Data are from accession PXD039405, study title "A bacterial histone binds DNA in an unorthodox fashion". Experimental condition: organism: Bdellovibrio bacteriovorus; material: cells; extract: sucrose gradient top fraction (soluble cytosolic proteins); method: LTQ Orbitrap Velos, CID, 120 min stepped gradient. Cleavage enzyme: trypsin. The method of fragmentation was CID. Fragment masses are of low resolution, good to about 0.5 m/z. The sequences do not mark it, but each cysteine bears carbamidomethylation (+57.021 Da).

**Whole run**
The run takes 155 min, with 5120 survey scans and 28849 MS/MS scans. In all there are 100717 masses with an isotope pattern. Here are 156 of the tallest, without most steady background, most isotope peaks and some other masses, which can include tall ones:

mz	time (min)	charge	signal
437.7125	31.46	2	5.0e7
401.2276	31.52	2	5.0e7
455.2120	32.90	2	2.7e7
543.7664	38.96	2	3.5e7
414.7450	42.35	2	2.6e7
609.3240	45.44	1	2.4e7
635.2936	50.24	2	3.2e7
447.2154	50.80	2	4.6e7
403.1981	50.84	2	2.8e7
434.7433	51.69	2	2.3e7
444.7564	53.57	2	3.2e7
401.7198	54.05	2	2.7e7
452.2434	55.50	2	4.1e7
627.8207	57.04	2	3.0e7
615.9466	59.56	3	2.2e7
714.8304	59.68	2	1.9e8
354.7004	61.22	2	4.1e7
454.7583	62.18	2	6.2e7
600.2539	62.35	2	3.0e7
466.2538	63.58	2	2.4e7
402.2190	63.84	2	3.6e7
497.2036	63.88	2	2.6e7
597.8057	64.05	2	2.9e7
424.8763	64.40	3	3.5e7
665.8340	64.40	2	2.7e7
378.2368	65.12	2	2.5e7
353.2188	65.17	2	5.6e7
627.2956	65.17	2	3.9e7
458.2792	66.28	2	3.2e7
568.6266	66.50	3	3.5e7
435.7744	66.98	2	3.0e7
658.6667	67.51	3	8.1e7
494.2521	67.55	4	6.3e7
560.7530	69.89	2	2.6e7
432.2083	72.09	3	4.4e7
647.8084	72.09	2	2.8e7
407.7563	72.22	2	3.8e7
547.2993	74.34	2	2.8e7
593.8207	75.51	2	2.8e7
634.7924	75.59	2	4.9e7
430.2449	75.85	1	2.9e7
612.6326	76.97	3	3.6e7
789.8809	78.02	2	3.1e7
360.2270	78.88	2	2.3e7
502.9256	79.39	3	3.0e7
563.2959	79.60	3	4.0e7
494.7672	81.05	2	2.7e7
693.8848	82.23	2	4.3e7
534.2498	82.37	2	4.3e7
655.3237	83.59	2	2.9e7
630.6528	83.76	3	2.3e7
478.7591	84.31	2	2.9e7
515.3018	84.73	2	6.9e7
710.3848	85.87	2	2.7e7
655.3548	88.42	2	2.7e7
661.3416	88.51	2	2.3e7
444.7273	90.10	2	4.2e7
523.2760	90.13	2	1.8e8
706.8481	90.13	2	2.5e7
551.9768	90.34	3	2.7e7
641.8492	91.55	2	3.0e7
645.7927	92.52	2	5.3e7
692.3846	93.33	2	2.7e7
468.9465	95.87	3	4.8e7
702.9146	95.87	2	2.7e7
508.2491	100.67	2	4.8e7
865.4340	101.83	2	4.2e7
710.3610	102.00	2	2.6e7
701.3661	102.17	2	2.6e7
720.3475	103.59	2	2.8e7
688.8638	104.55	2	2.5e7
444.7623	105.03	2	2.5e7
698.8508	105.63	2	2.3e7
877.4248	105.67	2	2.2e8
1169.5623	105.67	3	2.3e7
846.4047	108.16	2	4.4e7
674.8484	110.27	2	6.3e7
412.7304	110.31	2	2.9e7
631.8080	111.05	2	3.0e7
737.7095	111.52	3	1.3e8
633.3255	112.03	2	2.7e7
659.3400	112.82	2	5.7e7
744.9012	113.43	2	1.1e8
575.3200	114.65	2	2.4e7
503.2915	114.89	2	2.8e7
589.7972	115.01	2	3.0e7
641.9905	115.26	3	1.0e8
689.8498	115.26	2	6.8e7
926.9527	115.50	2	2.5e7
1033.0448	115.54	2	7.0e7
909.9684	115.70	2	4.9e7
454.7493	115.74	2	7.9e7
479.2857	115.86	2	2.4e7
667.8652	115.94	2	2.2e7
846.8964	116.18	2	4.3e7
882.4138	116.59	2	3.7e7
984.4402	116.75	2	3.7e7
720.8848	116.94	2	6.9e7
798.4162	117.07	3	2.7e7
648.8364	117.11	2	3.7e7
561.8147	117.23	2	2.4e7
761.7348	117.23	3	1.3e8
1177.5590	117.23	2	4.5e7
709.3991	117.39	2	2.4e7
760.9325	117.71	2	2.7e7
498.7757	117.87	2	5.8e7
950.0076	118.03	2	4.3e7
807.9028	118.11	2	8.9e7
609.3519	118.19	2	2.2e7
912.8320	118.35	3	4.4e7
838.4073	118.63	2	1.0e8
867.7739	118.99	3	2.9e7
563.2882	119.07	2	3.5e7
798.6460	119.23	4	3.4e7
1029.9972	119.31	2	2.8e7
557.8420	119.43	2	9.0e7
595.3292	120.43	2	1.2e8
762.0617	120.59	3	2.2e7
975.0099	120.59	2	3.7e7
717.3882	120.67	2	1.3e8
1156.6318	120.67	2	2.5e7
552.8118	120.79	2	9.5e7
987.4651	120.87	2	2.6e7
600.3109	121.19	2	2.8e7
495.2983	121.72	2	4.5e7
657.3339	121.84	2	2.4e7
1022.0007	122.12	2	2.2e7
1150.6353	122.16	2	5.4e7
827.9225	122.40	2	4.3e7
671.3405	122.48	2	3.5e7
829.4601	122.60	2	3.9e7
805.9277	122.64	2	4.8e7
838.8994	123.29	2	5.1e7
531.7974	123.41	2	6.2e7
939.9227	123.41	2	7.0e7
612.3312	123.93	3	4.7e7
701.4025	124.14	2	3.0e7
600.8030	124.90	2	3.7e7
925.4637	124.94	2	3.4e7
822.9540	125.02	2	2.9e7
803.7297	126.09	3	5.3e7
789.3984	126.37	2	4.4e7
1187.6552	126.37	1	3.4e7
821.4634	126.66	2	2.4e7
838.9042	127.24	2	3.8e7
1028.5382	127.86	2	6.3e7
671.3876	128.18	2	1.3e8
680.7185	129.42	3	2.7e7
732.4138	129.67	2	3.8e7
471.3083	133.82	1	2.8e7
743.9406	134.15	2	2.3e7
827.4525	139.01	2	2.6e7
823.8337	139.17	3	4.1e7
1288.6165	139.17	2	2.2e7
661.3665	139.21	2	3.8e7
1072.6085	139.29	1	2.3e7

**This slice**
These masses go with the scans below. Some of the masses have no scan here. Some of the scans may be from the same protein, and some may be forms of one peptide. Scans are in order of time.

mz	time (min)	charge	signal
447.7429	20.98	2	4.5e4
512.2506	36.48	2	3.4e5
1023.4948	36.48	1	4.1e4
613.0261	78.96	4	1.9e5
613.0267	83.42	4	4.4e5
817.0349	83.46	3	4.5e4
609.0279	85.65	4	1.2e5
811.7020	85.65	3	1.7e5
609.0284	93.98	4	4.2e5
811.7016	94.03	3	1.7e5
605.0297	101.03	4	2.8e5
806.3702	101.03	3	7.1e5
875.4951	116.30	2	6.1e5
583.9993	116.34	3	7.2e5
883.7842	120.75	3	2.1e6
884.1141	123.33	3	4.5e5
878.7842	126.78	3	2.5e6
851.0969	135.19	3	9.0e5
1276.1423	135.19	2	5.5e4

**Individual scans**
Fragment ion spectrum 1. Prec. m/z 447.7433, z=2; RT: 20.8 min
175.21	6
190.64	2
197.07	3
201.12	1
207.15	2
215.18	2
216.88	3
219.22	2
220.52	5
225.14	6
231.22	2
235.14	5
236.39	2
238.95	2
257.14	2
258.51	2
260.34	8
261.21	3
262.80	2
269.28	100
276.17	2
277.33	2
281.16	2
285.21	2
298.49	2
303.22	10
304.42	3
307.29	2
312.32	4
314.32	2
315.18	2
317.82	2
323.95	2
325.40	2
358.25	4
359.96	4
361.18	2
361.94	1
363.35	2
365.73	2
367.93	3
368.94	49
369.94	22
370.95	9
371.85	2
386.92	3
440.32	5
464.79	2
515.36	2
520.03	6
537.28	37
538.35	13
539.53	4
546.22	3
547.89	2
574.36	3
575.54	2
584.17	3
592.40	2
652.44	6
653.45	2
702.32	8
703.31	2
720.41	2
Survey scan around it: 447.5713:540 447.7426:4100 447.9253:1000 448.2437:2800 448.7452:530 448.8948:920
Interpretation: ELDPHKR (strong, 95%)
From: Large ribosomal subunit assembly factor BipA (typA, Q6MRF0)
Fragment annotation: 175.21 = y1, 215.18 = a2, 225.14 = b2-H2O, 269.28 = y4^2+, 303.22 = y2, 358.25 = b3, 440.32 = y3, 537.28 = y4, 538.35 = y4 isotope, 574.36 = b5-H2O, 652.44 = y5, 653.45 = y5 isotope, 702.32 = b6-H2O

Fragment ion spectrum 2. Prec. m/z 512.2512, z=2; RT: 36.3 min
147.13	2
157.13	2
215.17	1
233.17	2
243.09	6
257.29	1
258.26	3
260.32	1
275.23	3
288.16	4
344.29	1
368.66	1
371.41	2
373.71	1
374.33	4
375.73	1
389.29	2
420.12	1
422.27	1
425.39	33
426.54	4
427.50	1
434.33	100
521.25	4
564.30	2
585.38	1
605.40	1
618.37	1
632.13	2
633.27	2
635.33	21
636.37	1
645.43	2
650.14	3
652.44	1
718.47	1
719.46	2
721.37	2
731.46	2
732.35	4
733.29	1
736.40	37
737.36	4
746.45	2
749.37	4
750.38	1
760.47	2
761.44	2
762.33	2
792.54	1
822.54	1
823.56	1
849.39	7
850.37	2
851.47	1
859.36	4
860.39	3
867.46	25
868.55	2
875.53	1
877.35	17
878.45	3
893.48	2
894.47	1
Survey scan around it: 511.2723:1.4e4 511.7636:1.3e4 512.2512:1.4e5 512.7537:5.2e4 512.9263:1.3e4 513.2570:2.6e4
Interpretation: GVMTNM[Oxidation]VQK (very strong, 99%)
From: Large ribosomal subunit assembly factor BipA (typA, Q6MRF0)
Fragment annotation: 157.13 = b2, 258.26 = y2-NH3, 275.23 = y2, 288.16 = b3, 374.33 = y3, 425.39 = y7-H2O^2+, 434.33 = y7^2+, 521.25 = y4, 633.27 = b6-NH3, 635.33 = y5, 636.37 = y5 isotope, 650.14 = b6, 721.37 = a7, 731.46 = b7-H2O, 732.35 = b7-NH3, 733.29 = b7-NH3 isotope, 736.40 = y6, 737.36 = y6 isotope, 749.37 = b7, 750.38 = b7 isotope, 859.36 = b8-H2O, 867.46 = y7, 868.55 = y7 isotope, 877.35 = b8, 878.45 = b8 isotope

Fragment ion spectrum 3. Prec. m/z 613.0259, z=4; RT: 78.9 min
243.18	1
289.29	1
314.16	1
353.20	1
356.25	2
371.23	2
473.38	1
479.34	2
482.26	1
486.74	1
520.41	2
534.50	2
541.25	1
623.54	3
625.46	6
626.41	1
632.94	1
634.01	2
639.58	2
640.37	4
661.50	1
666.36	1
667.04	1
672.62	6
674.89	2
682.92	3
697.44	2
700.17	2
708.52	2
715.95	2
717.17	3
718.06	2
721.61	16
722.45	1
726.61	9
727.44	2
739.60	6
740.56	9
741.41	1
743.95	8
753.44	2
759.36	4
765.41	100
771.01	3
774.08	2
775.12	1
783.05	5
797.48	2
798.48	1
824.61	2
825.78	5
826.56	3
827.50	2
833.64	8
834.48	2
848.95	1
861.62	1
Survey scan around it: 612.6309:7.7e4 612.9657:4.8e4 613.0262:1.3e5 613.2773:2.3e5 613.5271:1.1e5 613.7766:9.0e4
Interpretation: GVM[Oxidation]MVEHGDEVYEGM[Oxidation]IVGEHAK (weak, 50%); GVMM[Oxidation]VEHGDEVYEGM[Oxidation]IVGEHAK (weak, 50%)
These differ only in where the modification sits.
From: Large ribosomal subunit assembly factor BipA (typA, Q6MRF0)
Fragment annotation, assuming the first: 479.34 = y9^2+, 625.46 = y11^2+, 640.37 = y6, 674.89 = y12^2+, 739.60 = y13^2+, 753.44 = y7, 765.41 = y20^3+

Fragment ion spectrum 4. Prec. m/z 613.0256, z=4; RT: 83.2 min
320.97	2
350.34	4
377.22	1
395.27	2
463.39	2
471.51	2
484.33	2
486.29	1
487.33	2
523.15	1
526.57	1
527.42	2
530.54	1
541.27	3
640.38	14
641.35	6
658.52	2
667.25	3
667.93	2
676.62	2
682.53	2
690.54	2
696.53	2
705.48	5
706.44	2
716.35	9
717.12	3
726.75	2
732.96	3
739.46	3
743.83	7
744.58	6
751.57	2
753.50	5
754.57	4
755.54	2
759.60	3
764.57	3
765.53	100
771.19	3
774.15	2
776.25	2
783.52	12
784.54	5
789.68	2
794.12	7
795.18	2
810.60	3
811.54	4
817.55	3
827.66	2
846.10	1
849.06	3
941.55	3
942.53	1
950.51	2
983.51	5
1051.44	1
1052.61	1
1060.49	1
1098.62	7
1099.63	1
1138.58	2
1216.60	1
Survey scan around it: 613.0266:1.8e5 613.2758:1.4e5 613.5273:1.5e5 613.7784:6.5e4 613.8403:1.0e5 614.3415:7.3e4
Interpretation: GVM[Oxidation]M[Oxidation]VEHGDEVYEGMIVGEHAK (very strong, 98%)
From: Large ribosomal subunit assembly factor BipA (typA, Q6MRF0)
Fragment annotation: 541.27 = y5, 640.38 = y6, 641.35 = y6 isotope, 716.35 = y19^3+, 753.50 = y7, 783.52 = b14^2+, 817.55 = y15^2+, 849.06 = b15^2+, 941.55 = y9, 942.53 = y9 isotope, 983.51 = b18^2+

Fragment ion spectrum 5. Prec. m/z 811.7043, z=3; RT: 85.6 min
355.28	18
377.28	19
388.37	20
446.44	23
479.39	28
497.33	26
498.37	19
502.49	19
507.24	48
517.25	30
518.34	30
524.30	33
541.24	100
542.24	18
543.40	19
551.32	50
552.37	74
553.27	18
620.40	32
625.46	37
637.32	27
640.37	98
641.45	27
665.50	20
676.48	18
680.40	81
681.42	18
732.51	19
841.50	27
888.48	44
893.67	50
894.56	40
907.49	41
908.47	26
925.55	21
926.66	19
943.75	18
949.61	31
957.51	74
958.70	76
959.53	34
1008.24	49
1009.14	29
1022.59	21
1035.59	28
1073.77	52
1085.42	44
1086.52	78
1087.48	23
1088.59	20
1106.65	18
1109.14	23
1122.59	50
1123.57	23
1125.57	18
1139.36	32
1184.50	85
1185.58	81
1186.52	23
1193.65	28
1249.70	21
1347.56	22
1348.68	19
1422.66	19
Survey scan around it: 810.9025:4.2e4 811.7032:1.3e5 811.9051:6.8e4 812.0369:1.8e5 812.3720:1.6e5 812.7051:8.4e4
Interpretation: GVMMVEHGDEVYEGM[Oxidation]IVGEHAK (very strong, 99%)
From: Large ribosomal subunit assembly factor BipA (typA, Q6MRF0)
Fragment annotation: 355.28 = y3, 377.28 = y7^2+, 518.34 = b5, 541.24 = y5, 542.24 = y5 isotope, 543.40 = b10^2+, 625.46 = y11^2+, 640.37 = y6, 641.45 = y6 isotope, 665.50 = b12-H2O^2+, 888.48 = b16-H2O^2+, 893.67 = y16^2+, 957.51 = y9, 958.70 = y17^2+, 1008.24 = y18^2+, 1073.77 = y19^2+, 1085.42 = b10, 1086.52 = y10, 1087.48 = y10 isotope, 1139.36 = y20^2+, 1184.50 = b11, 1249.70 = y11, 1347.56 = b12

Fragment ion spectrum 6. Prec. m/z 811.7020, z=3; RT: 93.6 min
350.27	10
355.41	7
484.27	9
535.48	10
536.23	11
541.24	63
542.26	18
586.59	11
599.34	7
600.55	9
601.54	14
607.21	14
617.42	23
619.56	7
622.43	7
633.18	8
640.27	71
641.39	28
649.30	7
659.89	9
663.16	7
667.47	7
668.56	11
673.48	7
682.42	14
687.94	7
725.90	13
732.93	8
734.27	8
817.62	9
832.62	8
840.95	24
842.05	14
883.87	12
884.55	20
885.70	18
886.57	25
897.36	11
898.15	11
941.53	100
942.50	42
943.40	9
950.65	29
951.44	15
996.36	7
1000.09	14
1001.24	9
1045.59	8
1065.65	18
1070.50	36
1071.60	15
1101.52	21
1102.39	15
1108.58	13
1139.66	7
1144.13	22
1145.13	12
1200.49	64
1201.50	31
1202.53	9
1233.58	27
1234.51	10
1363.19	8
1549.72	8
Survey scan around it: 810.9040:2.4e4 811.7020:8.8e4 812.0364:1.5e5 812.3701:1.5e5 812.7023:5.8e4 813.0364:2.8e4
Against scan 4, this peptide measures about 15.99 Da lighter. Recurring here: that scan's y5, y6, y9 and y15^2+. Shifted by that mass, divided by the ion's charge: scan 4's b15^2+ to 840.95.
Interpretation: GVM[Oxidation]MVEHGDEVYEGMIVGEHAK (strong, 85%); GVMM[Oxidation]VEHGDEVYEGMIVGEHAK (very weak, 15%)
These differ only in where the modification sits.
From: Large ribosomal subunit assembly factor BipA (typA, Q6MRF0)
Fragment annotation, assuming the first: 484.27 = y4, 541.24 = y5, 542.26 = y5 isotope, 617.42 = y11^2+, 622.43 = y6-H2O, 640.27 = y6, 641.39 = y6 isotope, 663.16 = b6, 673.48 = b12-H2O^2+, 682.42 = b12^2+, 817.62 = y15^2+, 840.95 = b15^2+, 884.55 = y8, 897.36 = b16^2+, 941.53 = y9, 942.50 = y9 isotope, 950.65 = y17^2+, 1000.09 = y18^2+, 1065.65 = y19^2+, 1070.50 = y10, 1071.60 = y10 isotope, 1101.52 = b10, 1102.39 = b10 isotope, 1108.58 = b20^2+, 1144.13 = b21^2+, 1200.49 = b11, 1201.50 = b11 isotope, 1233.58 = y11, 1234.51 = y11 isotope, 1549.72 = b14

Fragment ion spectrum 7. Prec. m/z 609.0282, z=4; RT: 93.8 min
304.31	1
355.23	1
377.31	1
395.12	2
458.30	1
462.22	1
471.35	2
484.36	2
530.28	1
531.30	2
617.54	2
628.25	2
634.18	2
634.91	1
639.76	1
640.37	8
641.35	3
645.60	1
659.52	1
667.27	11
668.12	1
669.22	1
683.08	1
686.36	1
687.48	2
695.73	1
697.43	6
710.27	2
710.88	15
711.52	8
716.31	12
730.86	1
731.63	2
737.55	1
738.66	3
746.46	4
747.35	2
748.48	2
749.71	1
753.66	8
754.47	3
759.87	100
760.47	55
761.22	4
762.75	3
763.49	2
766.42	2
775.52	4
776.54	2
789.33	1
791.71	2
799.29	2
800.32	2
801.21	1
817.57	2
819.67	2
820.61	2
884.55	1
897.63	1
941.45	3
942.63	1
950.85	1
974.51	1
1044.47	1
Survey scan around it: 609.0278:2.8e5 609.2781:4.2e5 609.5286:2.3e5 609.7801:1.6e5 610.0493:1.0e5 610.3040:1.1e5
Same neutral mass as scan 6, at another charge and at about the same time. The peaks in common include that scan's y6, y11^2+ and y15^2+.
Interpretation: GVM[Oxidation]MVEHGDEVYEGMIVGEHAK (weak, 60%); GVMM[Oxidation]VEHGDEVYEGMIVGEHAK (very weak, 30%); GIM[Oxidation]MVEHGDDVYEGMIVGEHAK (very weak, 5%)
From: Large ribosomal subunit assembly factor BipA (typA, Q6MRF0)
Fragment annotation, assuming the first: 617.54 = y11^2+, 634.18 = y17^3+, 640.37 = y6, 641.35 = y6 isotope, 667.27 = y18^3+ or y12^2+, 710.88 = y19^3+, 759.87 = y20^3+, 775.52 = b14^2+, 817.57 = y15^2+

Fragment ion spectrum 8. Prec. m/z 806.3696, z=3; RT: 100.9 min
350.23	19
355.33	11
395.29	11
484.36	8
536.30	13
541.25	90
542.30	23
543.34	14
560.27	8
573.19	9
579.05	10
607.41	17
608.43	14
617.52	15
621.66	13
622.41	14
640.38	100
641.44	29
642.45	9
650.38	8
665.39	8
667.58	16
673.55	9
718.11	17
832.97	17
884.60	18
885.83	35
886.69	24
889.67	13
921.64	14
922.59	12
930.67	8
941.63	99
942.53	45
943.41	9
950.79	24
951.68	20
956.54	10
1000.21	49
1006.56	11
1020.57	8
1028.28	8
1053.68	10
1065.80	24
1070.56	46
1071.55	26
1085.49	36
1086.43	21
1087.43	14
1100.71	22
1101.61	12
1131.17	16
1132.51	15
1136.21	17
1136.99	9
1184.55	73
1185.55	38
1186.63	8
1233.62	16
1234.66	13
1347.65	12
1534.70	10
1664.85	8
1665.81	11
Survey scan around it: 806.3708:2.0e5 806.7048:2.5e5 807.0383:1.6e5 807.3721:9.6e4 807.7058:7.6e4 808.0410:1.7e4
Relative to scan 6, this peptide measures about 16.00 Da lighter. Recurring here: scan 6's y8, y9, y10, y11, y11^2+, y17^2+, y18^2+ and y19^2+. Shifted by that mass, divided by the ion's charge: scan 6's b10 to 1085.49, b11 to 1184.55, b15^2+ to 832.97, b16^2+ to 889.67, b20^2+ to 1100.71.
Interpretation: GVMMVEHGDEVYEGMIVGEHAK (very strong, 99%)
From: Large ribosomal subunit assembly factor BipA (typA, Q6MRF0)
Fragment annotation: 355.33 = y3, 484.36 = y4, 541.25 = y5, 542.30 = y5 isotope, 617.52 = y11^2+, 622.41 = y6-H2O, 640.38 = y6, 641.44 = y6 isotope, 665.39 = b12-H2O^2+, 832.97 = b15^2+, 884.60 = y8, 885.83 = y16^2+, 889.67 = b16^2+, 930.67 = b17-NH3^2+, 941.63 = y9, 942.53 = y9 isotope, 950.79 = y17^2+, 956.54 = b9, 1000.21 = y18^2+, 1065.80 = y19^2+, 1070.56 = y10, 1071.55 = y10 isotope, 1085.49 = b10, 1086.43 = b10 isotope, 1100.71 = b20^2+, 1131.17 = y20^2+, 1136.21 = b21^2+, 1184.55 = b11, 1185.55 = b11 isotope, 1233.62 = y11, 1234.66 = y11 isotope, 1347.65 = b12, 1664.85 = b15

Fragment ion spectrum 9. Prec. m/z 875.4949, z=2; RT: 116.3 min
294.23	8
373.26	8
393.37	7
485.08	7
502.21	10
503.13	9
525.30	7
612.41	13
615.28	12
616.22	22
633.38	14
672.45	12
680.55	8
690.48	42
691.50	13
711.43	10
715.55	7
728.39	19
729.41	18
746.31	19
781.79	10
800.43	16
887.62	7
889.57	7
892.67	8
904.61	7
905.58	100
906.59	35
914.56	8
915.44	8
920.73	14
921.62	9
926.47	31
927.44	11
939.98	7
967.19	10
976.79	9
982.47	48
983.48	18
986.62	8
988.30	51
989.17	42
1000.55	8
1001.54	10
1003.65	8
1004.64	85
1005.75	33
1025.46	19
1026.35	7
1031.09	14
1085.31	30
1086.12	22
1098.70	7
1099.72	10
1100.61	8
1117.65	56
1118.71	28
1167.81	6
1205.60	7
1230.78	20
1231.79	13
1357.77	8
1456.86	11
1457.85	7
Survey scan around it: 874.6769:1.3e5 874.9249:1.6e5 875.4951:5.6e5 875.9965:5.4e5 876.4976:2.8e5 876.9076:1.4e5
Interpretation: ENFELLVSKPTVVFK (very strong, 99%)
From: Large ribosomal subunit assembly factor BipA (typA, Q6MRF0)
Fragment annotation: 294.23 = y2, 373.26 = b3-H2O, 393.37 = y3, 502.21 = b4-H2O, 615.28 = b5-H2O, 616.22 = b5-NH3 or y11^2+, 633.38 = b5, 672.45 = y6-H2O, 680.55 = y12^2+, 690.48 = y6, 691.50 = y6 isotope, 728.39 = b6-H2O, 746.31 = b6, 800.43 = y7-H2O, 887.62 = y8-H2O, 904.61 = a8, 905.58 = y8, 906.59 = y8 isotope, 914.56 = b8-H2O, 986.62 = y9-H2O, 1004.64 = y9, 1005.75 = y9 isotope, 1099.72 = y10-H2O, 1117.65 = y10, 1118.71 = y10 isotope, 1230.78 = y11, 1231.79 = y11 isotope, 1357.77 = b12, 1456.86 = b13, 1457.85 = b13 isotope

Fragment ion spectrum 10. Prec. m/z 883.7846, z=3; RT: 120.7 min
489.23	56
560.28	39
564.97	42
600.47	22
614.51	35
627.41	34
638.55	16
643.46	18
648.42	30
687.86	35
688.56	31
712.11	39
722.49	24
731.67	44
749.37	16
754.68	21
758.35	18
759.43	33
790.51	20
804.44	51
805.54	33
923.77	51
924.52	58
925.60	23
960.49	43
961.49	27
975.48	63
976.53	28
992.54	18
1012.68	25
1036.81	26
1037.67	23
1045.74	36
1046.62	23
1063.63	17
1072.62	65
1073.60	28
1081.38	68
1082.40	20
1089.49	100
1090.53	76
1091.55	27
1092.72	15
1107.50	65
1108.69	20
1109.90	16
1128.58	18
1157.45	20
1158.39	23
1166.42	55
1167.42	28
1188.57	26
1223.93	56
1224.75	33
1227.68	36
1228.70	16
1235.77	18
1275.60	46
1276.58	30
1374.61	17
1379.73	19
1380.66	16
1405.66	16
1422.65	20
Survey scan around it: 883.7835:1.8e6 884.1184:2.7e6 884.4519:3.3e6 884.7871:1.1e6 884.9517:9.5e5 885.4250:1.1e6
Interpretation: IRVEEPTVGM[Oxidation]VFSVNNGPFAGLDGK (very strong, 99%)
From: Large ribosomal subunit assembly factor BipA (typA, Q6MRF0)
Fragment annotation: 489.23 = y5, 560.28 = y6, 564.97 = b10^2+, 614.51 = b11^2+, 627.41 = b5, 638.55 = y13^2+, 687.86 = b12^2+, 712.11 = y14^2+, 722.49 = b13-H2O^2+, 731.67 = b13^2+, 804.44 = y8, 805.54 = y8 isotope, 923.77 = b17^2+, 924.52 = b8, 925.60 = b8 isotope, 975.48 = y10, 976.53 = y10 isotope, 1045.74 = b19^2+, 1081.38 = b20^2+, 1089.49 = y11, 1090.53 = y11 isotope, 1128.58 = b10, 1166.42 = b22^2+, 1188.57 = y12, 1223.93 = b23^2+, 1227.68 = b11, 1228.70 = b11 isotope, 1275.60 = y13, 1276.58 = y13 isotope, 1374.61 = b12, 1405.66 = y14-NH3, 1422.65 = y14

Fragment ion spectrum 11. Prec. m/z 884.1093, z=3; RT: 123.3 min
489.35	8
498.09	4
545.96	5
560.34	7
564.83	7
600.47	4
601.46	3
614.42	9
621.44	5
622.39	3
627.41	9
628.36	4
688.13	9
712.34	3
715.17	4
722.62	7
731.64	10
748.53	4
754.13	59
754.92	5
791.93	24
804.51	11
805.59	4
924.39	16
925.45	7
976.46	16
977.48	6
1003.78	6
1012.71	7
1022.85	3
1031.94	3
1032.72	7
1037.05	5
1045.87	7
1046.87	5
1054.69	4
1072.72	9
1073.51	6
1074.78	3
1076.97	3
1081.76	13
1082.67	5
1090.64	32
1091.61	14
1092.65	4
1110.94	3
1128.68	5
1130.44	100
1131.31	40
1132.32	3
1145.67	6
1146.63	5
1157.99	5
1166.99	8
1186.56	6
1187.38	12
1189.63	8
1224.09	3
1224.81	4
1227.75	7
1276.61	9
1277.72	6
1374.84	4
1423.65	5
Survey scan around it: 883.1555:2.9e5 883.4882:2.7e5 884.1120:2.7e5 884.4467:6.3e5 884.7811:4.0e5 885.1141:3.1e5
Compared with scan 10, this peptide measures about 0.97 Da heavier. The peaks in common include that scan's b12^2+, b13^2+, b20^2+, b23^2+, y5, y6, y8 and y14^2+.
Interpretation: IRVEEPTVGM[Oxidation]VFSVNN[Deamidated]GPFAGLDGK (strong, 95%)
From: Large ribosomal subunit assembly factor BipA (typA, Q6MRF0)
Fragment annotation: 489.35 = y5, 560.34 = y6, 564.83 = b10^2+, 614.42 = b11^2+, 627.41 = b5, 628.36 = b5 isotope, 688.13 = b12^2+, 712.34 = y14^2+, 731.64 = b13^2+, 804.51 = y8, 805.59 = y8 isotope, 924.39 = b17^2+ or b8, 976.46 = y10, 977.48 = y10 isotope, 1012.71 = y20^2+, 1072.72 = b20-H2O^2+, 1076.97 = y21^2+, 1081.76 = b20^2+, 1090.64 = y11, 1091.61 = y11 isotope, 1128.68 = b10, 1166.99 = b22^2+, 1189.63 = y12, 1224.09 = b23^2+, 1227.75 = b11, 1276.61 = y13, 1277.72 = y13 isotope, 1374.84 = b12, 1423.65 = y14

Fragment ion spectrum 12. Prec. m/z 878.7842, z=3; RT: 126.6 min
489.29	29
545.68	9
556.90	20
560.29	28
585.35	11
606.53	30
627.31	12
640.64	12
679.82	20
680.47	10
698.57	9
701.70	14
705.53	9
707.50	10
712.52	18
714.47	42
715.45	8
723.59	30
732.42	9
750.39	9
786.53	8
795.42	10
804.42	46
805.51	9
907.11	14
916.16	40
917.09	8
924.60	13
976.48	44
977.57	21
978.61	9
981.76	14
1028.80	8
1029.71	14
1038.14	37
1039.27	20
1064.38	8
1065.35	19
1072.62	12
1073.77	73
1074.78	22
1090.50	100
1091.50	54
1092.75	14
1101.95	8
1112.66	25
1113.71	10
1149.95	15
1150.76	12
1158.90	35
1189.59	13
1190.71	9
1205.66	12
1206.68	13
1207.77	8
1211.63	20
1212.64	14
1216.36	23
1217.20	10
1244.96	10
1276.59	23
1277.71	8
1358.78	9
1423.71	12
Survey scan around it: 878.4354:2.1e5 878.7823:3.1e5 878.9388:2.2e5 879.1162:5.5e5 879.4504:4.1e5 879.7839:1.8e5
Relative to scan 11, this peptide measures about 15.98 Da lighter. Shared peaks include scan 11's y6, y8, y10, y11, y12, y13, y14 and y14^2+. Shifted by that mass, divided by the ion's charge: scan 11's b10 to 1112.66, b10^2+ to 556.90, b11 to 1211.63, b11^2+ to 606.53, b12 to 1358.78.
Interpretation: IRVEEPTVGMVFSVNN[Deamidated]GPFAGLDGK (strong, 95%)
From: Large ribosomal subunit assembly factor BipA (typA, Q6MRF0)
Fragment annotation: 489.29 = y5, 556.90 = b10^2+, 560.29 = y6, 606.53 = b11^2+, 627.31 = b5, 679.82 = b12^2+, 712.52 = y14^2+, 714.47 = b13-H2O^2+, 723.59 = b13^2+, 786.53 = y8-H2O, 804.42 = y8, 805.51 = y8 isotope, 907.11 = b17-H2O^2+, 916.16 = b17^2+, 924.60 = b8, 976.48 = y10, 977.57 = y10 isotope, 1028.80 = b19-H2O^2+, 1038.14 = b19^2+, 1064.38 = b20-H2O^2+, 1073.77 = b20^2+, 1090.50 = y11, 1091.50 = y11 isotope, 1101.95 = b21^2+, 1112.66 = b10, 1113.71 = b10 isotope, 1158.90 = b22^2+, 1189.59 = y12, 1190.71 = y12 isotope, 1211.63 = b11, 1212.64 = b11 isotope, 1216.36 = b23^2+, 1276.59 = y13, 1277.71 = y13 isotope, 1358.78 = b12, 1423.71 = y14

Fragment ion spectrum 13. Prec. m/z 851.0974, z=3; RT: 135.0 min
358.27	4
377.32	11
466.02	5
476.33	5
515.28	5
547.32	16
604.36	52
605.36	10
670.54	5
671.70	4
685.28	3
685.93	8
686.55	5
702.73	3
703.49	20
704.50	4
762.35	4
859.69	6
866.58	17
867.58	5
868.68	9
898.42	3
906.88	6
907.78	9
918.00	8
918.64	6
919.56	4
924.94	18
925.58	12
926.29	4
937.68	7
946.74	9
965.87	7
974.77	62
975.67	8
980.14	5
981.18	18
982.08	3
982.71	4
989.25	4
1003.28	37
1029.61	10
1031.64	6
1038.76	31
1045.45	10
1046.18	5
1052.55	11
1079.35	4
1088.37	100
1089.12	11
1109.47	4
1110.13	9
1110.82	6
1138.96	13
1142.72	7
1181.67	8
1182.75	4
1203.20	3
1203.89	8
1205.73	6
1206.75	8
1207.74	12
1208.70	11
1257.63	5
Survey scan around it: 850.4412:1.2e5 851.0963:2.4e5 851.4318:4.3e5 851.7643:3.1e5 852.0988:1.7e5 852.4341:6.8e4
Interpretation: KMEPMEIAVIDIEDAYVGAVTEK (strong, 90%); KMEPMEIAVIDIEDSFVGAVTEK (very weak, 10%)
More than one peptide fits the precursor and some of the fragments.
From: Large ribosomal subunit assembly factor BipA (typA, Q6MRF0)
Fragment annotation, assuming the first: 377.32 = y3, 476.33 = y4, 547.32 = y5, 604.36 = y6, 605.36 = y6 isotope, 685.93 = b12^2+, 703.49 = y7, 704.50 = y7 isotope, 866.58 = y8, 867.58 = y8 isotope, 924.94 = b16^2+, 937.68 = y9, 974.77 = b17^2+, 1003.28 = b18^2+, 1029.61 = b9, 1038.76 = b19^2+, 1052.55 = y10, 1088.37 = b20^2+, 1138.96 = b21^2+, 1142.72 = b10, 1181.67 = y11, 1182.75 = y11 isotope, 1257.63 = b11

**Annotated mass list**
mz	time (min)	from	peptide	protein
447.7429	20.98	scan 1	ELDPHKR	typA
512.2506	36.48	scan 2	GVMTNM[Oxidation]VQK	typA
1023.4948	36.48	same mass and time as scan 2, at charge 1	GVMTNM[Oxidation]VQK	typA
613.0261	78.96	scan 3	GVM[Oxidation]MVEHGDEVYEGM[Oxidation]IVGEHAK (site uncertain)	typA
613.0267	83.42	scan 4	GVM[Oxidation]M[Oxidation]VEHGDEVYEGMIVGEHAK	typA
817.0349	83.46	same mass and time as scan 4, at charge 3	GVM[Oxidation]M[Oxidation]VEHGDEVYEGMIVGEHAK	typA
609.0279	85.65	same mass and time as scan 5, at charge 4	GVMMVEHGDEVYEGM[Oxidation]IVGEHAK	typA
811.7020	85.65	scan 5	GVMMVEHGDEVYEGM[Oxidation]IVGEHAK	typA
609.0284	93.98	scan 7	GVM[Oxidation]MVEHGDEVYEGMIVGEHAK (site uncertain)	typA
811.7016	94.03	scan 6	GVM[Oxidation]MVEHGDEVYEGMIVGEHAK (site uncertain)	typA
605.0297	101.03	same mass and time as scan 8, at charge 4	GVMMVEHGDEVYEGMIVGEHAK	typA
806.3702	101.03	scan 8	GVMMVEHGDEVYEGMIVGEHAK	typA
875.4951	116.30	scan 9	ENFELLVSKPTVVFK	typA
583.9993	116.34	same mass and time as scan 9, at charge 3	ENFELLVSKPTVVFK	typA
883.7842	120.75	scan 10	IRVEEPTVGM[Oxidation]VFSVNNGPFAGLDGK	typA
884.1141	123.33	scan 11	IRVEEPTVGM[Oxidation]VFSVNN[Deamidated]GPFAGLDGK	typA
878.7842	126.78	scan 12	IRVEEPTVGMVFSVNN[Deamidated]GPFAGLDGK	typA
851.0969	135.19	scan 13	KMEPMEIAVIDIEDAYVGAVTEK	typA
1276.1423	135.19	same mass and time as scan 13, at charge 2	KMEPMEIAVIDIEDAYVGAVTEK	typA

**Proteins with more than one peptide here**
- Scans 1, 2, 3, 4, 5, 6, 7, 8, 9, 10, 11, 12 and 13: 6 peptides of Large ribosomal subunit assembly factor BipA (typA, Q6MRF0). These scans cover residues 302-326, 378-392, 398-420, 426-434, 509-530 and 592-598 of its 604 residues.